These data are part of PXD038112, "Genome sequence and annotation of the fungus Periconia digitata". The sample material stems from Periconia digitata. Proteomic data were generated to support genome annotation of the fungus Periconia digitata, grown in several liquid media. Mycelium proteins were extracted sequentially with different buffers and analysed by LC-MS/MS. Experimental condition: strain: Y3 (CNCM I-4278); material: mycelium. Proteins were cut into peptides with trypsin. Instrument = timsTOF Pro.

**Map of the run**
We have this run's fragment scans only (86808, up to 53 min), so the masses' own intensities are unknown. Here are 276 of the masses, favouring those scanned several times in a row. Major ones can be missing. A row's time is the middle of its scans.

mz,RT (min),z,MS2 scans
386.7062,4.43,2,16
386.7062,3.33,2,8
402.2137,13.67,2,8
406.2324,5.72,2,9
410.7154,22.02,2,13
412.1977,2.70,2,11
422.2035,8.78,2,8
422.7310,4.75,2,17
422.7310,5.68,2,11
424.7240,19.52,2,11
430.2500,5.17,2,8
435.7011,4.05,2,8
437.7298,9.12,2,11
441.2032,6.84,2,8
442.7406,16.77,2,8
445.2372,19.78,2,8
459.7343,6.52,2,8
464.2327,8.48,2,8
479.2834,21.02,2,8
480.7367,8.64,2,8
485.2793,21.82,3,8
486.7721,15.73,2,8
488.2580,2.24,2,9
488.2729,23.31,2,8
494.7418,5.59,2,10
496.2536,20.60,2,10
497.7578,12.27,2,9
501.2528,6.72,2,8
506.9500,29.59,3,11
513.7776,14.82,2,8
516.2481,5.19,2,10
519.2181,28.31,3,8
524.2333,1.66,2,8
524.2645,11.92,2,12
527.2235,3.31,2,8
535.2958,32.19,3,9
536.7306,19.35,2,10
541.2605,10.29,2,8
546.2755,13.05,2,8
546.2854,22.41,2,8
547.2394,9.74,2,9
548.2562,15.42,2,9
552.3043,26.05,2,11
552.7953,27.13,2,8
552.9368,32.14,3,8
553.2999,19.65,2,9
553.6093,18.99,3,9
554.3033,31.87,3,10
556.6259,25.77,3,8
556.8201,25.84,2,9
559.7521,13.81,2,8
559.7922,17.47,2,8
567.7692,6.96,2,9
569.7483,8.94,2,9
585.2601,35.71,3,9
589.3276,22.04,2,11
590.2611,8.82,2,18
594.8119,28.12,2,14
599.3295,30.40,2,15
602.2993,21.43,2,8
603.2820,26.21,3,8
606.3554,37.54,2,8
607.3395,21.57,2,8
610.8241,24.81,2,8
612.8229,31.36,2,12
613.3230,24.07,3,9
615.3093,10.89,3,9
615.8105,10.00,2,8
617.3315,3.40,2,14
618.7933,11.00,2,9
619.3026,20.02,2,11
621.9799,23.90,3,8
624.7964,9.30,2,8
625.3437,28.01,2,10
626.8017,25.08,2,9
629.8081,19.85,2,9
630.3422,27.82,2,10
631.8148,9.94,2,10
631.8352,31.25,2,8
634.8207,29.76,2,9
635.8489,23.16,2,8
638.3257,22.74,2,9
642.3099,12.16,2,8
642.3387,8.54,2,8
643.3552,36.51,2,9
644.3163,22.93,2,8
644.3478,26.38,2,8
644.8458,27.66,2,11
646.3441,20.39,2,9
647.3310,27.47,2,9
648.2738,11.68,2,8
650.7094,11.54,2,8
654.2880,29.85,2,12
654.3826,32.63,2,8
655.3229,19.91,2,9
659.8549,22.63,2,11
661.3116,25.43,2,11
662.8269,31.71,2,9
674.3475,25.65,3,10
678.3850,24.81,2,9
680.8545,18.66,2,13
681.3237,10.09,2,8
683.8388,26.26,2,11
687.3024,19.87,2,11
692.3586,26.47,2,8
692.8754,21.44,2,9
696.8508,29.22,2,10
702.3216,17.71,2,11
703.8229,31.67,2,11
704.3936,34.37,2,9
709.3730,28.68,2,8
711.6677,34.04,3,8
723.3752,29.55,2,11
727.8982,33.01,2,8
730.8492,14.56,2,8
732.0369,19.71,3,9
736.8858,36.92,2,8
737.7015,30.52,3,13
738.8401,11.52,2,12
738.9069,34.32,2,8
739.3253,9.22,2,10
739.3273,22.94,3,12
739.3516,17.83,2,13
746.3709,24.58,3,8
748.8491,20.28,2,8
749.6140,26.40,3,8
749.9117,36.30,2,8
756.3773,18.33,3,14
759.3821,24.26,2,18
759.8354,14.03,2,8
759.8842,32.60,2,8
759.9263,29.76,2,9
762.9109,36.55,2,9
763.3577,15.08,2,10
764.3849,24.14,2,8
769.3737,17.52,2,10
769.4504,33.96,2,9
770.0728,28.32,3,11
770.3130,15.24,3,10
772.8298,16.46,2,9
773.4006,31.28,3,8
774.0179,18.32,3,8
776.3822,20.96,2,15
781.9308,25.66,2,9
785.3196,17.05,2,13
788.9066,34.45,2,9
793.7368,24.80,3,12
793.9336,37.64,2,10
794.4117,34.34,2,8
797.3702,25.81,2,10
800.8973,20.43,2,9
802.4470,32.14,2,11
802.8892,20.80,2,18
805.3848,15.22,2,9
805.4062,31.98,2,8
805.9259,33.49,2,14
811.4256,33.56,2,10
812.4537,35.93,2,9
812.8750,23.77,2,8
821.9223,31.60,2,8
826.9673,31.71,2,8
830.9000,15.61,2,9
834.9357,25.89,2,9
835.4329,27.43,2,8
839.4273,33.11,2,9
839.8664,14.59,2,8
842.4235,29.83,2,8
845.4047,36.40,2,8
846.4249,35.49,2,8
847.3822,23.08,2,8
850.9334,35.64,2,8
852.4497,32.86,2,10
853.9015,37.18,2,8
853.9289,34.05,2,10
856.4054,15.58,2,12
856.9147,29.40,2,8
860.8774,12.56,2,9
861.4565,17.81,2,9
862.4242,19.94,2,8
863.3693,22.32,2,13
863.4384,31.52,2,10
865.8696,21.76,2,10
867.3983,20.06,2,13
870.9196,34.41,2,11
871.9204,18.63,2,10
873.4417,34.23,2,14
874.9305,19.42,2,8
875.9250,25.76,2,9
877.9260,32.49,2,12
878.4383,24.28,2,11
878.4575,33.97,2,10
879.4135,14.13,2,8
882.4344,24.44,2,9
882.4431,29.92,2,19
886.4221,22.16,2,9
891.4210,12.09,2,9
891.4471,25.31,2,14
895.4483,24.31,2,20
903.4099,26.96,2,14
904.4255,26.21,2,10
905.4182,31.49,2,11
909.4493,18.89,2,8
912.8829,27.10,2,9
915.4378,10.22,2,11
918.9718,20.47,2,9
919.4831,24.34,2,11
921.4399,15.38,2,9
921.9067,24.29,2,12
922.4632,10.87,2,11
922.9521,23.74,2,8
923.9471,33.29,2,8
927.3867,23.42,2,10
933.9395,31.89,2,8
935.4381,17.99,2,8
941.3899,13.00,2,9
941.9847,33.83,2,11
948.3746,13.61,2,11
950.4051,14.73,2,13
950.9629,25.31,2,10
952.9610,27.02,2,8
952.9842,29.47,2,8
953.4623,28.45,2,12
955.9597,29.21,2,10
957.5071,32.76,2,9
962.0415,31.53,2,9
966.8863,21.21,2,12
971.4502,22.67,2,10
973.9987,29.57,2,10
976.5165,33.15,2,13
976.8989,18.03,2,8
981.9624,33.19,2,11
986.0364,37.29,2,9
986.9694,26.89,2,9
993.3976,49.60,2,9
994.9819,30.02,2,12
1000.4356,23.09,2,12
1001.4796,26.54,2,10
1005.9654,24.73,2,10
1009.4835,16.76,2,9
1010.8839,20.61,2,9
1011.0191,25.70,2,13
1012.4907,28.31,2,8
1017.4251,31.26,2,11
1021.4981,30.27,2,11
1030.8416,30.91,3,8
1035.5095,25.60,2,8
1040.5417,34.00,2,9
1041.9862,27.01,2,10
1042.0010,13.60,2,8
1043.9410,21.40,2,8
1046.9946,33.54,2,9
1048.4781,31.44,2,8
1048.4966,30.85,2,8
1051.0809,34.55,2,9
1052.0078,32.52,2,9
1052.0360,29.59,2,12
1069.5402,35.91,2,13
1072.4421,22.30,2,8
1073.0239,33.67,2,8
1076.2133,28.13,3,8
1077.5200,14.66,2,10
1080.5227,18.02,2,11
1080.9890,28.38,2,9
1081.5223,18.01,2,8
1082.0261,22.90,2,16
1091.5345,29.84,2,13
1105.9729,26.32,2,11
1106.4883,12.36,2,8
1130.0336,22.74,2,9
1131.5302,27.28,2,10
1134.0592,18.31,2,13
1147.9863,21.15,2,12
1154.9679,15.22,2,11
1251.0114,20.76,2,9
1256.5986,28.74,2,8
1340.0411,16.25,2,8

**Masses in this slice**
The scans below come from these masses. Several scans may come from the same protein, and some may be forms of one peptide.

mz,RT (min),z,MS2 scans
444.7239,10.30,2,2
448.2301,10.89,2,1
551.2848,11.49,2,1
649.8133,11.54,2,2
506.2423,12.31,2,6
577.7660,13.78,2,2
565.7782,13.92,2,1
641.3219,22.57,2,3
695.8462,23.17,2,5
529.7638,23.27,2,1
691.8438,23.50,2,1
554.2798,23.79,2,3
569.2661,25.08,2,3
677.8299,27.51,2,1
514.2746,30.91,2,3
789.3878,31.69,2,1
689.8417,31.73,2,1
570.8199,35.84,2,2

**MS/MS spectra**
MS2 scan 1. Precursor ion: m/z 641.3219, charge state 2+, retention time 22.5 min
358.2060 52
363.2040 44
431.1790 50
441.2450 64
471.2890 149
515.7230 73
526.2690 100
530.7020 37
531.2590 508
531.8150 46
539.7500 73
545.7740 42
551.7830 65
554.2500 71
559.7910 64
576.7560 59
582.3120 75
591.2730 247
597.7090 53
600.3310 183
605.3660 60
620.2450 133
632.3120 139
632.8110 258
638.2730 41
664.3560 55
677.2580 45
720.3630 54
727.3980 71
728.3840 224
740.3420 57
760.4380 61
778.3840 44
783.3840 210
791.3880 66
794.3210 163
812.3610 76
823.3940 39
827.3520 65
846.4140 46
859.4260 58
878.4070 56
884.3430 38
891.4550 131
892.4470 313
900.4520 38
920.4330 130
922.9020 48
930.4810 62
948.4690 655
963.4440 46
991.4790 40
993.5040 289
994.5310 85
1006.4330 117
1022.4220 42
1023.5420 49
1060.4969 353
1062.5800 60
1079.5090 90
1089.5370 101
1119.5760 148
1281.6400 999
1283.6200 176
Fragment matches: p 1281.6400; y8 948.4690; p-17^2+ 632.8110; y6 728.3840; y5 600.3310; b7-17 794.3210; y4 471.2890; p-18^2+ 632.3120; y7 891.4550; b5 554.2500; y10^2+ 559.7910; y3 358.2060
Plausible peptides: {"YGLGYQELPNK": "99%"}

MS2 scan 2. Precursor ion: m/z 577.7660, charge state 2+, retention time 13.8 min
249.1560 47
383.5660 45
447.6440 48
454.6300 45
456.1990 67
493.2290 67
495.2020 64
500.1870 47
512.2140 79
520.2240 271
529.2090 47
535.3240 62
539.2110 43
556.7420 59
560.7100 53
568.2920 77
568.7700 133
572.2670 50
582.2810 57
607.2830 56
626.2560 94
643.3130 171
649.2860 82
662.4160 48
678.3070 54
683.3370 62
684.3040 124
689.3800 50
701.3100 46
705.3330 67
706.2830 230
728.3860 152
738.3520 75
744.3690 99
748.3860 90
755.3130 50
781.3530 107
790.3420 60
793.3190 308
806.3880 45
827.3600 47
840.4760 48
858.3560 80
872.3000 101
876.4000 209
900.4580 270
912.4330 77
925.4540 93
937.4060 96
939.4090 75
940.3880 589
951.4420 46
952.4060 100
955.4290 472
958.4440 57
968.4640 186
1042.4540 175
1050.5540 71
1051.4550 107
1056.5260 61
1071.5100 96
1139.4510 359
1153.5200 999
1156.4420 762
Fragment matches: y9 940.3880; y8 793.3190; y5 520.2240; y7 706.2830; p-18^2+ 568.7700; y10-18^2+ 512.2140
Plausible peptides: {"LTFSGEGGC[Carbamidomethyl]AR": "75%", "none of these": "25%"}

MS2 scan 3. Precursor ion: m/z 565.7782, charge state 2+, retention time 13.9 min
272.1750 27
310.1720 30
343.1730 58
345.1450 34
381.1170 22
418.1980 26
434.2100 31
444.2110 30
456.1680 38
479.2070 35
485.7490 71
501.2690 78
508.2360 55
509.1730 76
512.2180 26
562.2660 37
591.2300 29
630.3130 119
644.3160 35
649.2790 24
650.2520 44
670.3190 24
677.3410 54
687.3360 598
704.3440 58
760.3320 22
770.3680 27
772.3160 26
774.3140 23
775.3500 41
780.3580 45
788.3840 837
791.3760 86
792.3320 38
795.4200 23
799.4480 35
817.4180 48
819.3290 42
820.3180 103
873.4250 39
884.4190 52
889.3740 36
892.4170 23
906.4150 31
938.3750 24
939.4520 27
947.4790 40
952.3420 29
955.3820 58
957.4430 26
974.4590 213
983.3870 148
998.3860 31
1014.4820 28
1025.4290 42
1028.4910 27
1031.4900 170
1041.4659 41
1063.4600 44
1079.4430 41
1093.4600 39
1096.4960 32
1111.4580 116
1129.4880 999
Fragment matches: y7 788.3840; y6 687.3360; y8 974.4590; y9 1031.4900; y5 630.3130; y4 501.2690; b3 343.1730; y7-18 770.3680; y8-17 957.4430; y6-17 670.3190
Plausible peptides: {"VGWTGETQPR": "99%"}

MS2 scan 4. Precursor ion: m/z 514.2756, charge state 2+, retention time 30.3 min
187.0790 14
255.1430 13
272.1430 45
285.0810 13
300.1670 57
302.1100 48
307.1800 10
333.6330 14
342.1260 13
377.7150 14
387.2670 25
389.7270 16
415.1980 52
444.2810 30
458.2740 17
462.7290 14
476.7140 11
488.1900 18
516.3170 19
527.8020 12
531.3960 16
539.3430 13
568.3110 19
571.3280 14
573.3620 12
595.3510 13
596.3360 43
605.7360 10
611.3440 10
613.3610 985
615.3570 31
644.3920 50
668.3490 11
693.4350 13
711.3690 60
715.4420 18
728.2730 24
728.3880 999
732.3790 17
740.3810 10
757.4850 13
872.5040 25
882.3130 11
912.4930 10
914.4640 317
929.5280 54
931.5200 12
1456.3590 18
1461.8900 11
Fragment matches: y6 728.3880; y5 613.3610; y7 914.4640; y6-17 711.3690; b2 300.1670; b3 415.1980; internal WD 302.1100; y5-17 596.3360; y3 387.2670; y5-18 595.3510; internal DPE 342.1260; y5^2+ 307.1800
Plausible peptides: {"LWDPEVLR": "99%"}

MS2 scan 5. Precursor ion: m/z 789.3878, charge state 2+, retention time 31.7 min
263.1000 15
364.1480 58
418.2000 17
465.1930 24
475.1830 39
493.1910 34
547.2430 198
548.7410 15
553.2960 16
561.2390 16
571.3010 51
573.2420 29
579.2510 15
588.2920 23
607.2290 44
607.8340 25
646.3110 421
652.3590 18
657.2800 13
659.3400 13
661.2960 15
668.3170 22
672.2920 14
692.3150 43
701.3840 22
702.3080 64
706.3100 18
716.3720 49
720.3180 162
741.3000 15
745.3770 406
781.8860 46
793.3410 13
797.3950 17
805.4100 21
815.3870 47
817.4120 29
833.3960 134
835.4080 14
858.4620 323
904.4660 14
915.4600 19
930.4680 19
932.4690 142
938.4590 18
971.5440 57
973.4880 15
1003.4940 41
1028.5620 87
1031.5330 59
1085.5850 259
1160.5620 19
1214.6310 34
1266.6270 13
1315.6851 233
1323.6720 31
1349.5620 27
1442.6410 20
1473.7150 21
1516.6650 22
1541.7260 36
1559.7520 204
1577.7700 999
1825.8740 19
Fragment matches: p 1577.7700; y5 646.3110; y6 745.3770; y7 858.4620; y10 1085.5850; y12 1315.6851; y4 547.2430; b7 720.3180; b9 932.4690; b8 833.3960; y9 1028.5620; b7-18 702.3080; b10 1031.5330; b3 364.1480; y8 971.5440; b8-18 815.3870; b6 607.2290; a7 692.3150; b4-18 475.1830; b4 493.1910; y11 1214.6310; a4 465.1930; b11 1160.5620; y3 418.2000; b2 263.1000; a9 904.4660
Plausible peptides: {"FDTEGGLLVVEQDR": "99%"}

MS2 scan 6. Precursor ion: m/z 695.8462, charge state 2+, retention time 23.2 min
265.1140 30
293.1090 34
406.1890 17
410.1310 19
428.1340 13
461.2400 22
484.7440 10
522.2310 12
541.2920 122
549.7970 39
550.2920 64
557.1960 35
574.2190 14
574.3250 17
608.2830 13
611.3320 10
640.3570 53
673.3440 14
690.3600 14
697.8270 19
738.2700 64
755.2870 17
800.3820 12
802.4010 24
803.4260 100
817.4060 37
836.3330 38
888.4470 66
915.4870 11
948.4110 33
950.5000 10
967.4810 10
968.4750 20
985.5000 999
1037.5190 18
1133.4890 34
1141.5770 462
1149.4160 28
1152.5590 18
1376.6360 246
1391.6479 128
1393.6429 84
Fragment matches: y9 985.5000; y10-17^2+ 541.2920; y8 888.4470; y10^2+ 549.7970; y7 817.4060; b2 293.1090; a2 265.1140; y4 461.2400; y9-17 968.4750; b3 406.1890; y5 574.3250; y7-17 800.3820; y9-17^2+ 484.7440; y9-18 967.4810
Plausible peptides: {"EYIPAQDLTNAR": "99%"}

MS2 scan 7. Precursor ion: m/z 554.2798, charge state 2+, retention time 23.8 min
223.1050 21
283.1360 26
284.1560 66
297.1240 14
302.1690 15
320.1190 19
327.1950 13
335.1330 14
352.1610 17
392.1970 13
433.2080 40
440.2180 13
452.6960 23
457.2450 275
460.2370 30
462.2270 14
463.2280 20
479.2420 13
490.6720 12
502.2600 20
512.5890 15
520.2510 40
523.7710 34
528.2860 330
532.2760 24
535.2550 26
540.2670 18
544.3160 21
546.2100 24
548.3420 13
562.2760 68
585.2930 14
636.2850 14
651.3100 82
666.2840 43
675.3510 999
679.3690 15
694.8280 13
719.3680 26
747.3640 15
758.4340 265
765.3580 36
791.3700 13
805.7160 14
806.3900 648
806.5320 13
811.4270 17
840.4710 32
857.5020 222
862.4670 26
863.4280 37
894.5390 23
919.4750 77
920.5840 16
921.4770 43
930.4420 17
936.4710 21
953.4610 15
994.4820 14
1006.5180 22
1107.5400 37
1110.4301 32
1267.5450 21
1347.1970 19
Fragment matches: y6 675.3510; y7 806.3900; y5 528.2860; y4 457.2450; b6 651.3100; y8 919.4750; b3-18 284.1560; b4 433.2080; y8^2+ 460.2370; internal PGQ 283.1360; y9 1006.5180; b3 302.1690; y4-17 440.2180; internal LMF 392.1970
Plausible peptides: {"TSLMFAPGQR": "99%"}

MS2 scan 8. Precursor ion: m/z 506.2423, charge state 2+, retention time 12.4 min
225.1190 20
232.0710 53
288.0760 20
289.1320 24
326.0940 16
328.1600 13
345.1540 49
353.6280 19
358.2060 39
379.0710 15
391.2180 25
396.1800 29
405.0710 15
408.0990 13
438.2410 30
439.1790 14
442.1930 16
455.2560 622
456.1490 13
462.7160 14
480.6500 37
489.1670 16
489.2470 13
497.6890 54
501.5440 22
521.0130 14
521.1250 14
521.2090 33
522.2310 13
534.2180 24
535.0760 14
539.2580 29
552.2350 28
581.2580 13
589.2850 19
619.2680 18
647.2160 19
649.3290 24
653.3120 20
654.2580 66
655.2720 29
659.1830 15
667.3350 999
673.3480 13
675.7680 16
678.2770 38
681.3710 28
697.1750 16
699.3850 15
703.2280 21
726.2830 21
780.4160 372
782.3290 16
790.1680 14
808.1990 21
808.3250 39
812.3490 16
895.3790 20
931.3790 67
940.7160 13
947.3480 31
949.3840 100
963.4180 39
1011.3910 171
Fragment matches: y6 667.3350; y4 455.2560; y7 780.4160; b2 232.0710; b3 345.1540; y3 358.2060; y6-18 649.3290
Plausible peptides: {"AC[Carbamidomethyl]IPDPPNK": "90%"}

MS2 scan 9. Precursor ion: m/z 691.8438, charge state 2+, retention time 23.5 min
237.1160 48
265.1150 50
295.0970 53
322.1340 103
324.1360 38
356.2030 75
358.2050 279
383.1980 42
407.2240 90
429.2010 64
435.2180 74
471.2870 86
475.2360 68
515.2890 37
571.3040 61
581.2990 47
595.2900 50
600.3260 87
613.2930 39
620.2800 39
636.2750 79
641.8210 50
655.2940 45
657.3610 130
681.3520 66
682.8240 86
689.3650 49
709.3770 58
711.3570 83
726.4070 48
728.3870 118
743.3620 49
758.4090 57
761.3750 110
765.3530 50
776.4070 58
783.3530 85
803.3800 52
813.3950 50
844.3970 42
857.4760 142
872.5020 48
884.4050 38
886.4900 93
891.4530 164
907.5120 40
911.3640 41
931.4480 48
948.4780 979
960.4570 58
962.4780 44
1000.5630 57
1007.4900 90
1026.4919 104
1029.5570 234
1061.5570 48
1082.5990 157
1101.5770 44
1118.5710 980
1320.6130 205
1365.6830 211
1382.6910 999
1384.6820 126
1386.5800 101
Relative to scan 1, the neutral mass is about 101.04 Da heavier. Recurring here: scan 1's y3, y4, y5, y6, y7 and y8. Moved by the same mass: scan 1's b5 to 655.2940 (b6 here).
Fragment matches: y10 1118.5710; y8 948.4780; y3 358.2050; y7 891.4530; y6 728.3870; b3 322.1340; a4 407.2240; b9-18 1007.4900; y5 600.3260; y4 471.2870; b7 783.3530; y6-17 711.3570; b4 435.2180; b7-18 765.3530; b2 265.1150; y8-17 931.4480; a2 237.1160; y9 1061.5570; b6 655.2940
Plausible peptides: {"TYGLGYQELPNK": "99%"}

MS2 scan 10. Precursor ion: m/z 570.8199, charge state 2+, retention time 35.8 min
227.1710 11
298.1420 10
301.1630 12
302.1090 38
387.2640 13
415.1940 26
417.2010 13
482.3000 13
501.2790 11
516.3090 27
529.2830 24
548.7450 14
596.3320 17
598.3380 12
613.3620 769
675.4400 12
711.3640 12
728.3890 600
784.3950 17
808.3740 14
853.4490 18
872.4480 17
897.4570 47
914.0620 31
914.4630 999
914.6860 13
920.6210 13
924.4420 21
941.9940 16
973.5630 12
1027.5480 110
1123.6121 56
Relative to scan 4, the neutral mass is about 113.09 Da heavier. The peaks in common include scan 4's y3, y5, y6 and y7.
Fragment matches: y7 914.4630; y5 613.3620; y6 728.3890; y8 1027.5480; internal WD 302.1090; y4 516.3090; internal LWD 415.1940; b7 853.4490; y5-17 596.3320; y3 387.2640; y6-17 711.3640; b2 227.1710
Plausible peptides: {"LLWDPEVLR": "99%"}

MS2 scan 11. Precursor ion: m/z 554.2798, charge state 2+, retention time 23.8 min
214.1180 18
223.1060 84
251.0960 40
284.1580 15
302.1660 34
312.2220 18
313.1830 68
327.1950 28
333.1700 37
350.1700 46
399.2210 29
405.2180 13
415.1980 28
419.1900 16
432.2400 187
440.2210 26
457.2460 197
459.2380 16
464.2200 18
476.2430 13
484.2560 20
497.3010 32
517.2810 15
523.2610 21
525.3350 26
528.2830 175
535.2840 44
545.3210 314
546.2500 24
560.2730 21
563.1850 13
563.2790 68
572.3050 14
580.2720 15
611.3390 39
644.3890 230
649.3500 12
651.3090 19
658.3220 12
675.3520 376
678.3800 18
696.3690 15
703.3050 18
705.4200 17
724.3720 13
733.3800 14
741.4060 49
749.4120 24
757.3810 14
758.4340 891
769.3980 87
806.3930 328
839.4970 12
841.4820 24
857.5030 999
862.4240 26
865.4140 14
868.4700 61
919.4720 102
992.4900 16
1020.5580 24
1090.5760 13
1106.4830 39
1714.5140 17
The same precursor as scan 7 and at about the same time. Recurring here: that scan's b3, b6, y4, y5, y6, y7 and y8.
Fragment matches: y6 675.3520; y7 806.3930; y4 457.2460; y5 528.2830; y8 919.4720; b3 302.1660; b4-18 415.1980; y4-17 440.2210; b6 651.3090; b3-18 284.1580; b5 580.2720; y6-17 658.3220
Plausible peptides: {"TSLMFAPGQR": "99%"}

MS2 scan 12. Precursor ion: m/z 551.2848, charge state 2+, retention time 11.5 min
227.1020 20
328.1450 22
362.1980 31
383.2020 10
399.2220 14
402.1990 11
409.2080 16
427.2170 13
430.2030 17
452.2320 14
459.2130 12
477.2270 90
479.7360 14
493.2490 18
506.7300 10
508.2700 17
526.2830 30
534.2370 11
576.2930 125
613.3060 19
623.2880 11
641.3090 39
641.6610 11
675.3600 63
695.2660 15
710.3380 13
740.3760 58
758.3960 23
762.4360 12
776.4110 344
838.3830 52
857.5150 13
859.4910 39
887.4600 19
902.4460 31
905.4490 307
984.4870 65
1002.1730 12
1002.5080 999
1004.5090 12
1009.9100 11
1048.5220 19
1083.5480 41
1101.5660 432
Fragment matches: no ion series assigned
Plausible peptides: unidentified

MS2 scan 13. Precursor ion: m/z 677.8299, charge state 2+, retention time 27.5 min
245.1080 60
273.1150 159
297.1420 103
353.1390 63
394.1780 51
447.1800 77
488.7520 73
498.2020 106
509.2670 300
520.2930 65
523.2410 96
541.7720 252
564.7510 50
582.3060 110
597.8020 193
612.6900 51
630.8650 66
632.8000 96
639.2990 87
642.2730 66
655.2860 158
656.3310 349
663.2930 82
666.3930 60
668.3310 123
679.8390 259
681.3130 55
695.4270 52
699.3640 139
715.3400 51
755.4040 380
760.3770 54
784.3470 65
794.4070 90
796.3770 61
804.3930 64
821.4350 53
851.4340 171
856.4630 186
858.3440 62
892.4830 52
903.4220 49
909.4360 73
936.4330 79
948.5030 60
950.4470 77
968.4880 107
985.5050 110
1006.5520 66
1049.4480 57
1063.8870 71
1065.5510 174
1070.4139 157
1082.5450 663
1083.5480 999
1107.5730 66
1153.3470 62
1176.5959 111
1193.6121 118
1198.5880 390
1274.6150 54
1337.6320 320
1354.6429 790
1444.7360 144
Fragment matches: y9 1082.5450; y6 755.4040; y5 656.3310; y4 509.2670; y9^2+ 541.7720; y7 856.4630; b3 273.1150; y8 985.5050; y8-17 968.4880; y5-17 639.2990; b4-17 353.1390; b7-18 681.3130
Plausible peptides: {"ASNPETVFTFNK": "99%"}

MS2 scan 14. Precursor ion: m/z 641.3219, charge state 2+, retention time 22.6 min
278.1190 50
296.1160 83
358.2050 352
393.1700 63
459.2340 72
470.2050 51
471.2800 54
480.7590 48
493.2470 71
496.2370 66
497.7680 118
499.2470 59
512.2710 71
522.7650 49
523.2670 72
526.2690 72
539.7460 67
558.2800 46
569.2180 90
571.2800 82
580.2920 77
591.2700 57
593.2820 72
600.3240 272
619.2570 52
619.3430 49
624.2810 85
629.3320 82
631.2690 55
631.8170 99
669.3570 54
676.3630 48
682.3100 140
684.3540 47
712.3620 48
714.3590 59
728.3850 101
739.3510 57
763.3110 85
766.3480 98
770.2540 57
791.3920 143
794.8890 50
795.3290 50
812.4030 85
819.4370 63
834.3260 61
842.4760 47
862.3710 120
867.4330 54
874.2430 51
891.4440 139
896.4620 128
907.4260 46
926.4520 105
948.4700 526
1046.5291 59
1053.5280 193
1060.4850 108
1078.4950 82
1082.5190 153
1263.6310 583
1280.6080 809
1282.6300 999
The same precursor as scan 1 and at about the same time. Recurring here: scan 1's y3, y4, y5, y6, y7 and y8.
Fragment matches: y8 948.4700; y3 358.2050; y5 600.3240; b6 682.3100; y7 891.4440; y6 728.3850; y4 471.2800; y9-17^2+ 522.7650
Plausible peptides: {"YGLGYQELPNK": "99%"}

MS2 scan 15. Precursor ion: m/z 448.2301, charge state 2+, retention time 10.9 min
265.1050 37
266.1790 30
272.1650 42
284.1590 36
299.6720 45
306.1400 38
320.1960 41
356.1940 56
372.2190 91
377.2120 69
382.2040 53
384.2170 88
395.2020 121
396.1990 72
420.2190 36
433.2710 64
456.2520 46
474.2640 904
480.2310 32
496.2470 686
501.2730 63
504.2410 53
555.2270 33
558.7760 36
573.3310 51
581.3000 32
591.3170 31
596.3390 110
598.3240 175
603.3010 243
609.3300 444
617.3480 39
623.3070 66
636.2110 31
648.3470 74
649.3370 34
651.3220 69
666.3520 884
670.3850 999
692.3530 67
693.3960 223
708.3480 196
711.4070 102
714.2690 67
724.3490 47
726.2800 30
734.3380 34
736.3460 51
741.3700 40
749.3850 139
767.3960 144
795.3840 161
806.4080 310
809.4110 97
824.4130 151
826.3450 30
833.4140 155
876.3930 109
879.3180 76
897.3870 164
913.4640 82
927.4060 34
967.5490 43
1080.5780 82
Fragment matches: y6 666.3520; y4 496.2470; y5 609.3300; y8-18 806.4080; y8 824.4130; y7 767.3960; y7-18 749.3850; y3 395.2020; y6-18 648.3470; b5-18 382.2040; y5-18 591.3170
Plausible peptides: {"AGTGLTYGR": "99%"}

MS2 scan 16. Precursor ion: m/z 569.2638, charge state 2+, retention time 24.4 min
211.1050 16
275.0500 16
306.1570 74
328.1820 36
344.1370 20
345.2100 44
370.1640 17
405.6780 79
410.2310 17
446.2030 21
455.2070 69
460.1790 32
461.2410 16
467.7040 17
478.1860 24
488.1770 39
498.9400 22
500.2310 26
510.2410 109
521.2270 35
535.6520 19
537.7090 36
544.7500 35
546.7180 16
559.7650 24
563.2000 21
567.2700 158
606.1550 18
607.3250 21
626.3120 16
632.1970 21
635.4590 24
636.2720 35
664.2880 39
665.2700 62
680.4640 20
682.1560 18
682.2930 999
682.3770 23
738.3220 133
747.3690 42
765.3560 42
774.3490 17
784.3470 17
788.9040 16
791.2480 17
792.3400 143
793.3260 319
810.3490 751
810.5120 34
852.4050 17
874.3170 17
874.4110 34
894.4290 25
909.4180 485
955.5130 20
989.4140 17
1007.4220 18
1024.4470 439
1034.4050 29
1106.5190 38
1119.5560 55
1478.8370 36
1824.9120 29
Fragment matches: no ion series assigned
Plausible peptides: not identified

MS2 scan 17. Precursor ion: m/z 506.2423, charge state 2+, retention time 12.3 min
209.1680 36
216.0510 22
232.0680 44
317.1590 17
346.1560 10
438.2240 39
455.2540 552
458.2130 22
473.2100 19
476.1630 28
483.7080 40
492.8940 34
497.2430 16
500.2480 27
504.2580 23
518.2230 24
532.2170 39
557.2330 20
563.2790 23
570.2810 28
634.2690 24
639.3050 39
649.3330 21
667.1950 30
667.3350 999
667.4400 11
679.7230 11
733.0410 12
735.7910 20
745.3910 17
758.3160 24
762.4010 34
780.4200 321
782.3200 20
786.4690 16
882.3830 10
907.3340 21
The same precursor as scan 8 and at about the same time. Shared peaks include that scan's y4, y6 and y7.
Fragment matches: y6 667.3350; y4 455.2540; y7 780.4200; y4-17 438.2240; y7-18 762.4010; y5 570.2810; y6-18 649.3330; b5 557.2330; a3 317.1590; p-18^2+ 497.2430
Plausible peptides: {"AC[Carbamidomethyl]IPDPPNK": "99%"}

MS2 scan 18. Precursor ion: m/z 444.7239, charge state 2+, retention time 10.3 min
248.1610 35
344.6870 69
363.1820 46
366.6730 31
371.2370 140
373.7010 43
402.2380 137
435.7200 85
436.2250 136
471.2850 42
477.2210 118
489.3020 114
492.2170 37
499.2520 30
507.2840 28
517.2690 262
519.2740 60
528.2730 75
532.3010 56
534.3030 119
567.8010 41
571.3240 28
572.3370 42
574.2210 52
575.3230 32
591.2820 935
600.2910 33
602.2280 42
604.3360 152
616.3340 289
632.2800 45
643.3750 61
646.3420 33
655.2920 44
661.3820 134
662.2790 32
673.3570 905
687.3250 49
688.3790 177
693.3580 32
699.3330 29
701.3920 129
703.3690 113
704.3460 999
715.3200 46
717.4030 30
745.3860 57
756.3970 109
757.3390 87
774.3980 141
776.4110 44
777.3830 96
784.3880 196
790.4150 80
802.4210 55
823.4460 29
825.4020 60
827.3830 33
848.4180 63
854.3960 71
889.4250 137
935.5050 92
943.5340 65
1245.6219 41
Fragment matches: y6 673.3570; y5 616.3340; y4 517.2690; y7 774.3980; y3 402.2380; y7-18 756.3970; p-18^2+ 435.7200; b6 600.2910; y4-18 499.2520
Plausible peptides: {"NTGVDLNR": "95%"}

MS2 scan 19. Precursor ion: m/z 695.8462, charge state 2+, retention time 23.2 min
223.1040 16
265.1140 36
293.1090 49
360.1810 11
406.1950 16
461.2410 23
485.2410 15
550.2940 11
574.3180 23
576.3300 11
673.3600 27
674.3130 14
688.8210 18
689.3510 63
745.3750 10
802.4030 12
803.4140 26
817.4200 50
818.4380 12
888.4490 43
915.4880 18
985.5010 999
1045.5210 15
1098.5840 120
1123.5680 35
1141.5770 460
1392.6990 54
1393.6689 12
Same precursor as scan 6 and at about the same time. The peaks in common include that scan's b2, b3, y4, y5, y7, y8 and y9.
Fragment matches: y9 985.5010; y10 1098.5840; y6 689.3510; y7 817.4200; b2 293.1090; y8 888.4490; a2 265.1140; y5 574.3180; y4 461.2410; b3 406.1950; b4-18 485.2410
Plausible peptides: {"EYIPAQDLTNAR": "99%"}

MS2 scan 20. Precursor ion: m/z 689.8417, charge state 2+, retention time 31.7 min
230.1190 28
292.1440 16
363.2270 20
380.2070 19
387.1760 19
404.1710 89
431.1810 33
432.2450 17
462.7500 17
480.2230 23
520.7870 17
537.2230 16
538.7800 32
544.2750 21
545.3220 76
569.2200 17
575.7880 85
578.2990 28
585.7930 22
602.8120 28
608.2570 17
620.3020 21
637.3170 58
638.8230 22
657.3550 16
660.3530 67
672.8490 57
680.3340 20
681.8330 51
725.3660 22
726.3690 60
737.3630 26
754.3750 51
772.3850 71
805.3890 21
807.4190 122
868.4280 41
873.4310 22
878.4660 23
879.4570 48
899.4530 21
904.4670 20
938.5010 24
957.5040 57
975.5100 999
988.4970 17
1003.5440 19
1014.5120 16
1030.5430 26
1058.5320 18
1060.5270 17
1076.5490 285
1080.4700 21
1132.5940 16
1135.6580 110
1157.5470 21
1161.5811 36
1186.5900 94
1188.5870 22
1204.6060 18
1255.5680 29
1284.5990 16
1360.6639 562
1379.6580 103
Fragment matches: y9 975.5100; y10 1076.5490; y7 807.4190; y11-18 1186.5900; b4 404.1710; y5 545.3220; y6 660.3530; y12-18^2+ 637.3170; y9-18 957.5040; y10^2+ 538.7800; y11^2+ 602.8120; y8 878.4660; b11-18 1157.5470; internal PAFDL 544.2750; y10-18 1058.5320; y11 1204.6060; b10 1060.5270; y4 432.2450; internal PAFDLL 657.3550
Plausible peptides: {"SSQTPAFDLLDGK": "99%"}

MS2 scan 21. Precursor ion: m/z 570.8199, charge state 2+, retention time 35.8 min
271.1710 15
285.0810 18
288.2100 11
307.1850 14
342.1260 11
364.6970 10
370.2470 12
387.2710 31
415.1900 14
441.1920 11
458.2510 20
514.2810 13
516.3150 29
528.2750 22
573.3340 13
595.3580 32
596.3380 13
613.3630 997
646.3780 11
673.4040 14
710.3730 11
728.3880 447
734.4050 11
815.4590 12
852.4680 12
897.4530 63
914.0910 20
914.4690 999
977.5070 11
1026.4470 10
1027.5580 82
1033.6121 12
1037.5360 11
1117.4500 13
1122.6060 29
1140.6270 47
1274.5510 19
The same precursor as scan 10 and at about the same time. Recurring here: that scan's y3, y4, y5, y6, y7 and y8.
Fragment matches: y7 914.4690; y5 613.3630; y6 728.3880; y8 1027.5580; y7-17 897.4530; y5-18 595.3580; y3 387.2710; y4 516.3150; b4 528.2750; y2-17 271.1710; y5^2+ 307.1850; y5-17 596.3380; y8^2+ 514.2810; y3-17 370.2470; y6-18 710.3730; internal DPE 342.1260; y6^2+ 364.6970
Plausible peptides: {"LLWDPEVLR": "99%"}

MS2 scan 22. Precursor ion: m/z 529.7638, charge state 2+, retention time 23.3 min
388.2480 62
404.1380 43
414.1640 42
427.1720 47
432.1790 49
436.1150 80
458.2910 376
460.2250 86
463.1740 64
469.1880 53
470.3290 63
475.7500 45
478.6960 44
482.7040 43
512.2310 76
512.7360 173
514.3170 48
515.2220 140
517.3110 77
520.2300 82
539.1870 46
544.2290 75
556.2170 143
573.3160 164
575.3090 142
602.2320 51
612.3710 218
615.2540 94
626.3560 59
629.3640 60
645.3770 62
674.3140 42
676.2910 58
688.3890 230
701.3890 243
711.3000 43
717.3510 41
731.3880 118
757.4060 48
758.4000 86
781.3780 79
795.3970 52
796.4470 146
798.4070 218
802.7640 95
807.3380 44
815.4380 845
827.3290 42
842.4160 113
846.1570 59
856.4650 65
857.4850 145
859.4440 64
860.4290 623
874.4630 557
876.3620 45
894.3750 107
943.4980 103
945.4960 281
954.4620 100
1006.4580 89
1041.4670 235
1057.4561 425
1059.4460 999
Fragment matches: y7 815.4380; y4 458.2910; y6 701.3890; y7-17 798.4070; y8 943.4980; y5-18 626.3560
Plausible peptides: {"DQNGWPLTK": "99%"}

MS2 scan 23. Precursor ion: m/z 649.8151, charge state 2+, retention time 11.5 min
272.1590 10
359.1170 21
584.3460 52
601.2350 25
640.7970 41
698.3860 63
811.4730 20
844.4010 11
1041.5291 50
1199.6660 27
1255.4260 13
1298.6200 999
Fragment matches: p 1298.6200; y6 698.3860; y5 584.3460; y9 1041.5291; b5 601.2350; y7 811.4730
Plausible peptides: {"[Acetyl]-SQDDINPSKPR": "90%"}

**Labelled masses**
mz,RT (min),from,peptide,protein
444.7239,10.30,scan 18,NTGVDLNR,Peptidase M14 domain-containing protein (A0A9W4UC75)
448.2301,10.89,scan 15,AGTGLTYGR,Peptidase M14 domain-containing protein (A0A9W4UC75)
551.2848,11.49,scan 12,unknown,-
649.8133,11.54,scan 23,[Acetyl]-SQDDINPSKPR,Tetratricopeptide repeat protein 1 (A0A9W4XDJ3)
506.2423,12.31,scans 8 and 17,AC[Carbamidomethyl]IPDPPNK,Beta-lactamase-related domain-containing protein (A0A9W4XU56)
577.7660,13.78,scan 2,LTFSGEGGC[Carbamidomethyl]AR (uncertain),"Pyrroloquinoline quinone-dependent pyranose dehydrogenase beta-propeller domain-containing protein (A0A9W4U2B6), if the peptide is right"
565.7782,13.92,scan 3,VGWTGETQPR,Beta-lactamase-related domain-containing protein (A0A9W4XU56)
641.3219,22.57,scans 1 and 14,YGLGYQELPNK,Peptidase M14 domain-containing protein (A0A9W4UC75)
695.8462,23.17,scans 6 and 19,EYIPAQDLTNAR,Peptidase M14 domain-containing protein (A0A9W4UC75)
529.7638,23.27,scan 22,DQNGWPLTK,Beta-lactamase-related domain-containing protein (A0A9W4XU56)
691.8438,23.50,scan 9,TYGLGYQELPNK,Peptidase M14 domain-containing protein (A0A9W4UC75)
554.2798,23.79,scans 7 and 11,TSLMFAPGQR,Beta-lactamase-related domain-containing protein (A0A9W4XU56)
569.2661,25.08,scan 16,unknown,-
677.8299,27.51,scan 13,ASNPETVFTFNK,Beta-lactamase-related domain-containing protein (A0A9W4XU56)
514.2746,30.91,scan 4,LWDPEVLR,Beta-lactamase-related domain-containing protein (A0A9W4XU56)
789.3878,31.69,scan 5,FDTEGGLLVVEQDR,Pyrroloquinoline quinone-dependent pyranose dehydrogenase beta-propeller domain-containing protein (A0A9W4U2B6)
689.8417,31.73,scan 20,SSQTPAFDLLDGK,Beta-lactamase-related domain-containing protein (A0A9W4XU56)
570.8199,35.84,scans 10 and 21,LLWDPEVLR,Beta-lactamase-related domain-containing protein (A0A9W4XU56)

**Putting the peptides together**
- Scans 1, 6, 9, 14, 15, 18 and 19: 5 peptides of Peptidase M14 domain-containing protein (PDIGIT_LOCUS6043, A0A9W4UC75). These scans cover residues 142-153, 206-214, 264-271 and 373-384 of its 479 residues.
- Scans 3, 4, 7, 8, 10, 11, 13, 17, 20, 21 and 22: 8 peptides of Beta-lactamase-related domain-containing protein (PDIGIT_LOCUS13960, A0A9W4XU56). These scans cover residues 55-72, 106-117, 255-264, 378-390, 543-552 and 601-609 of its 634 residues.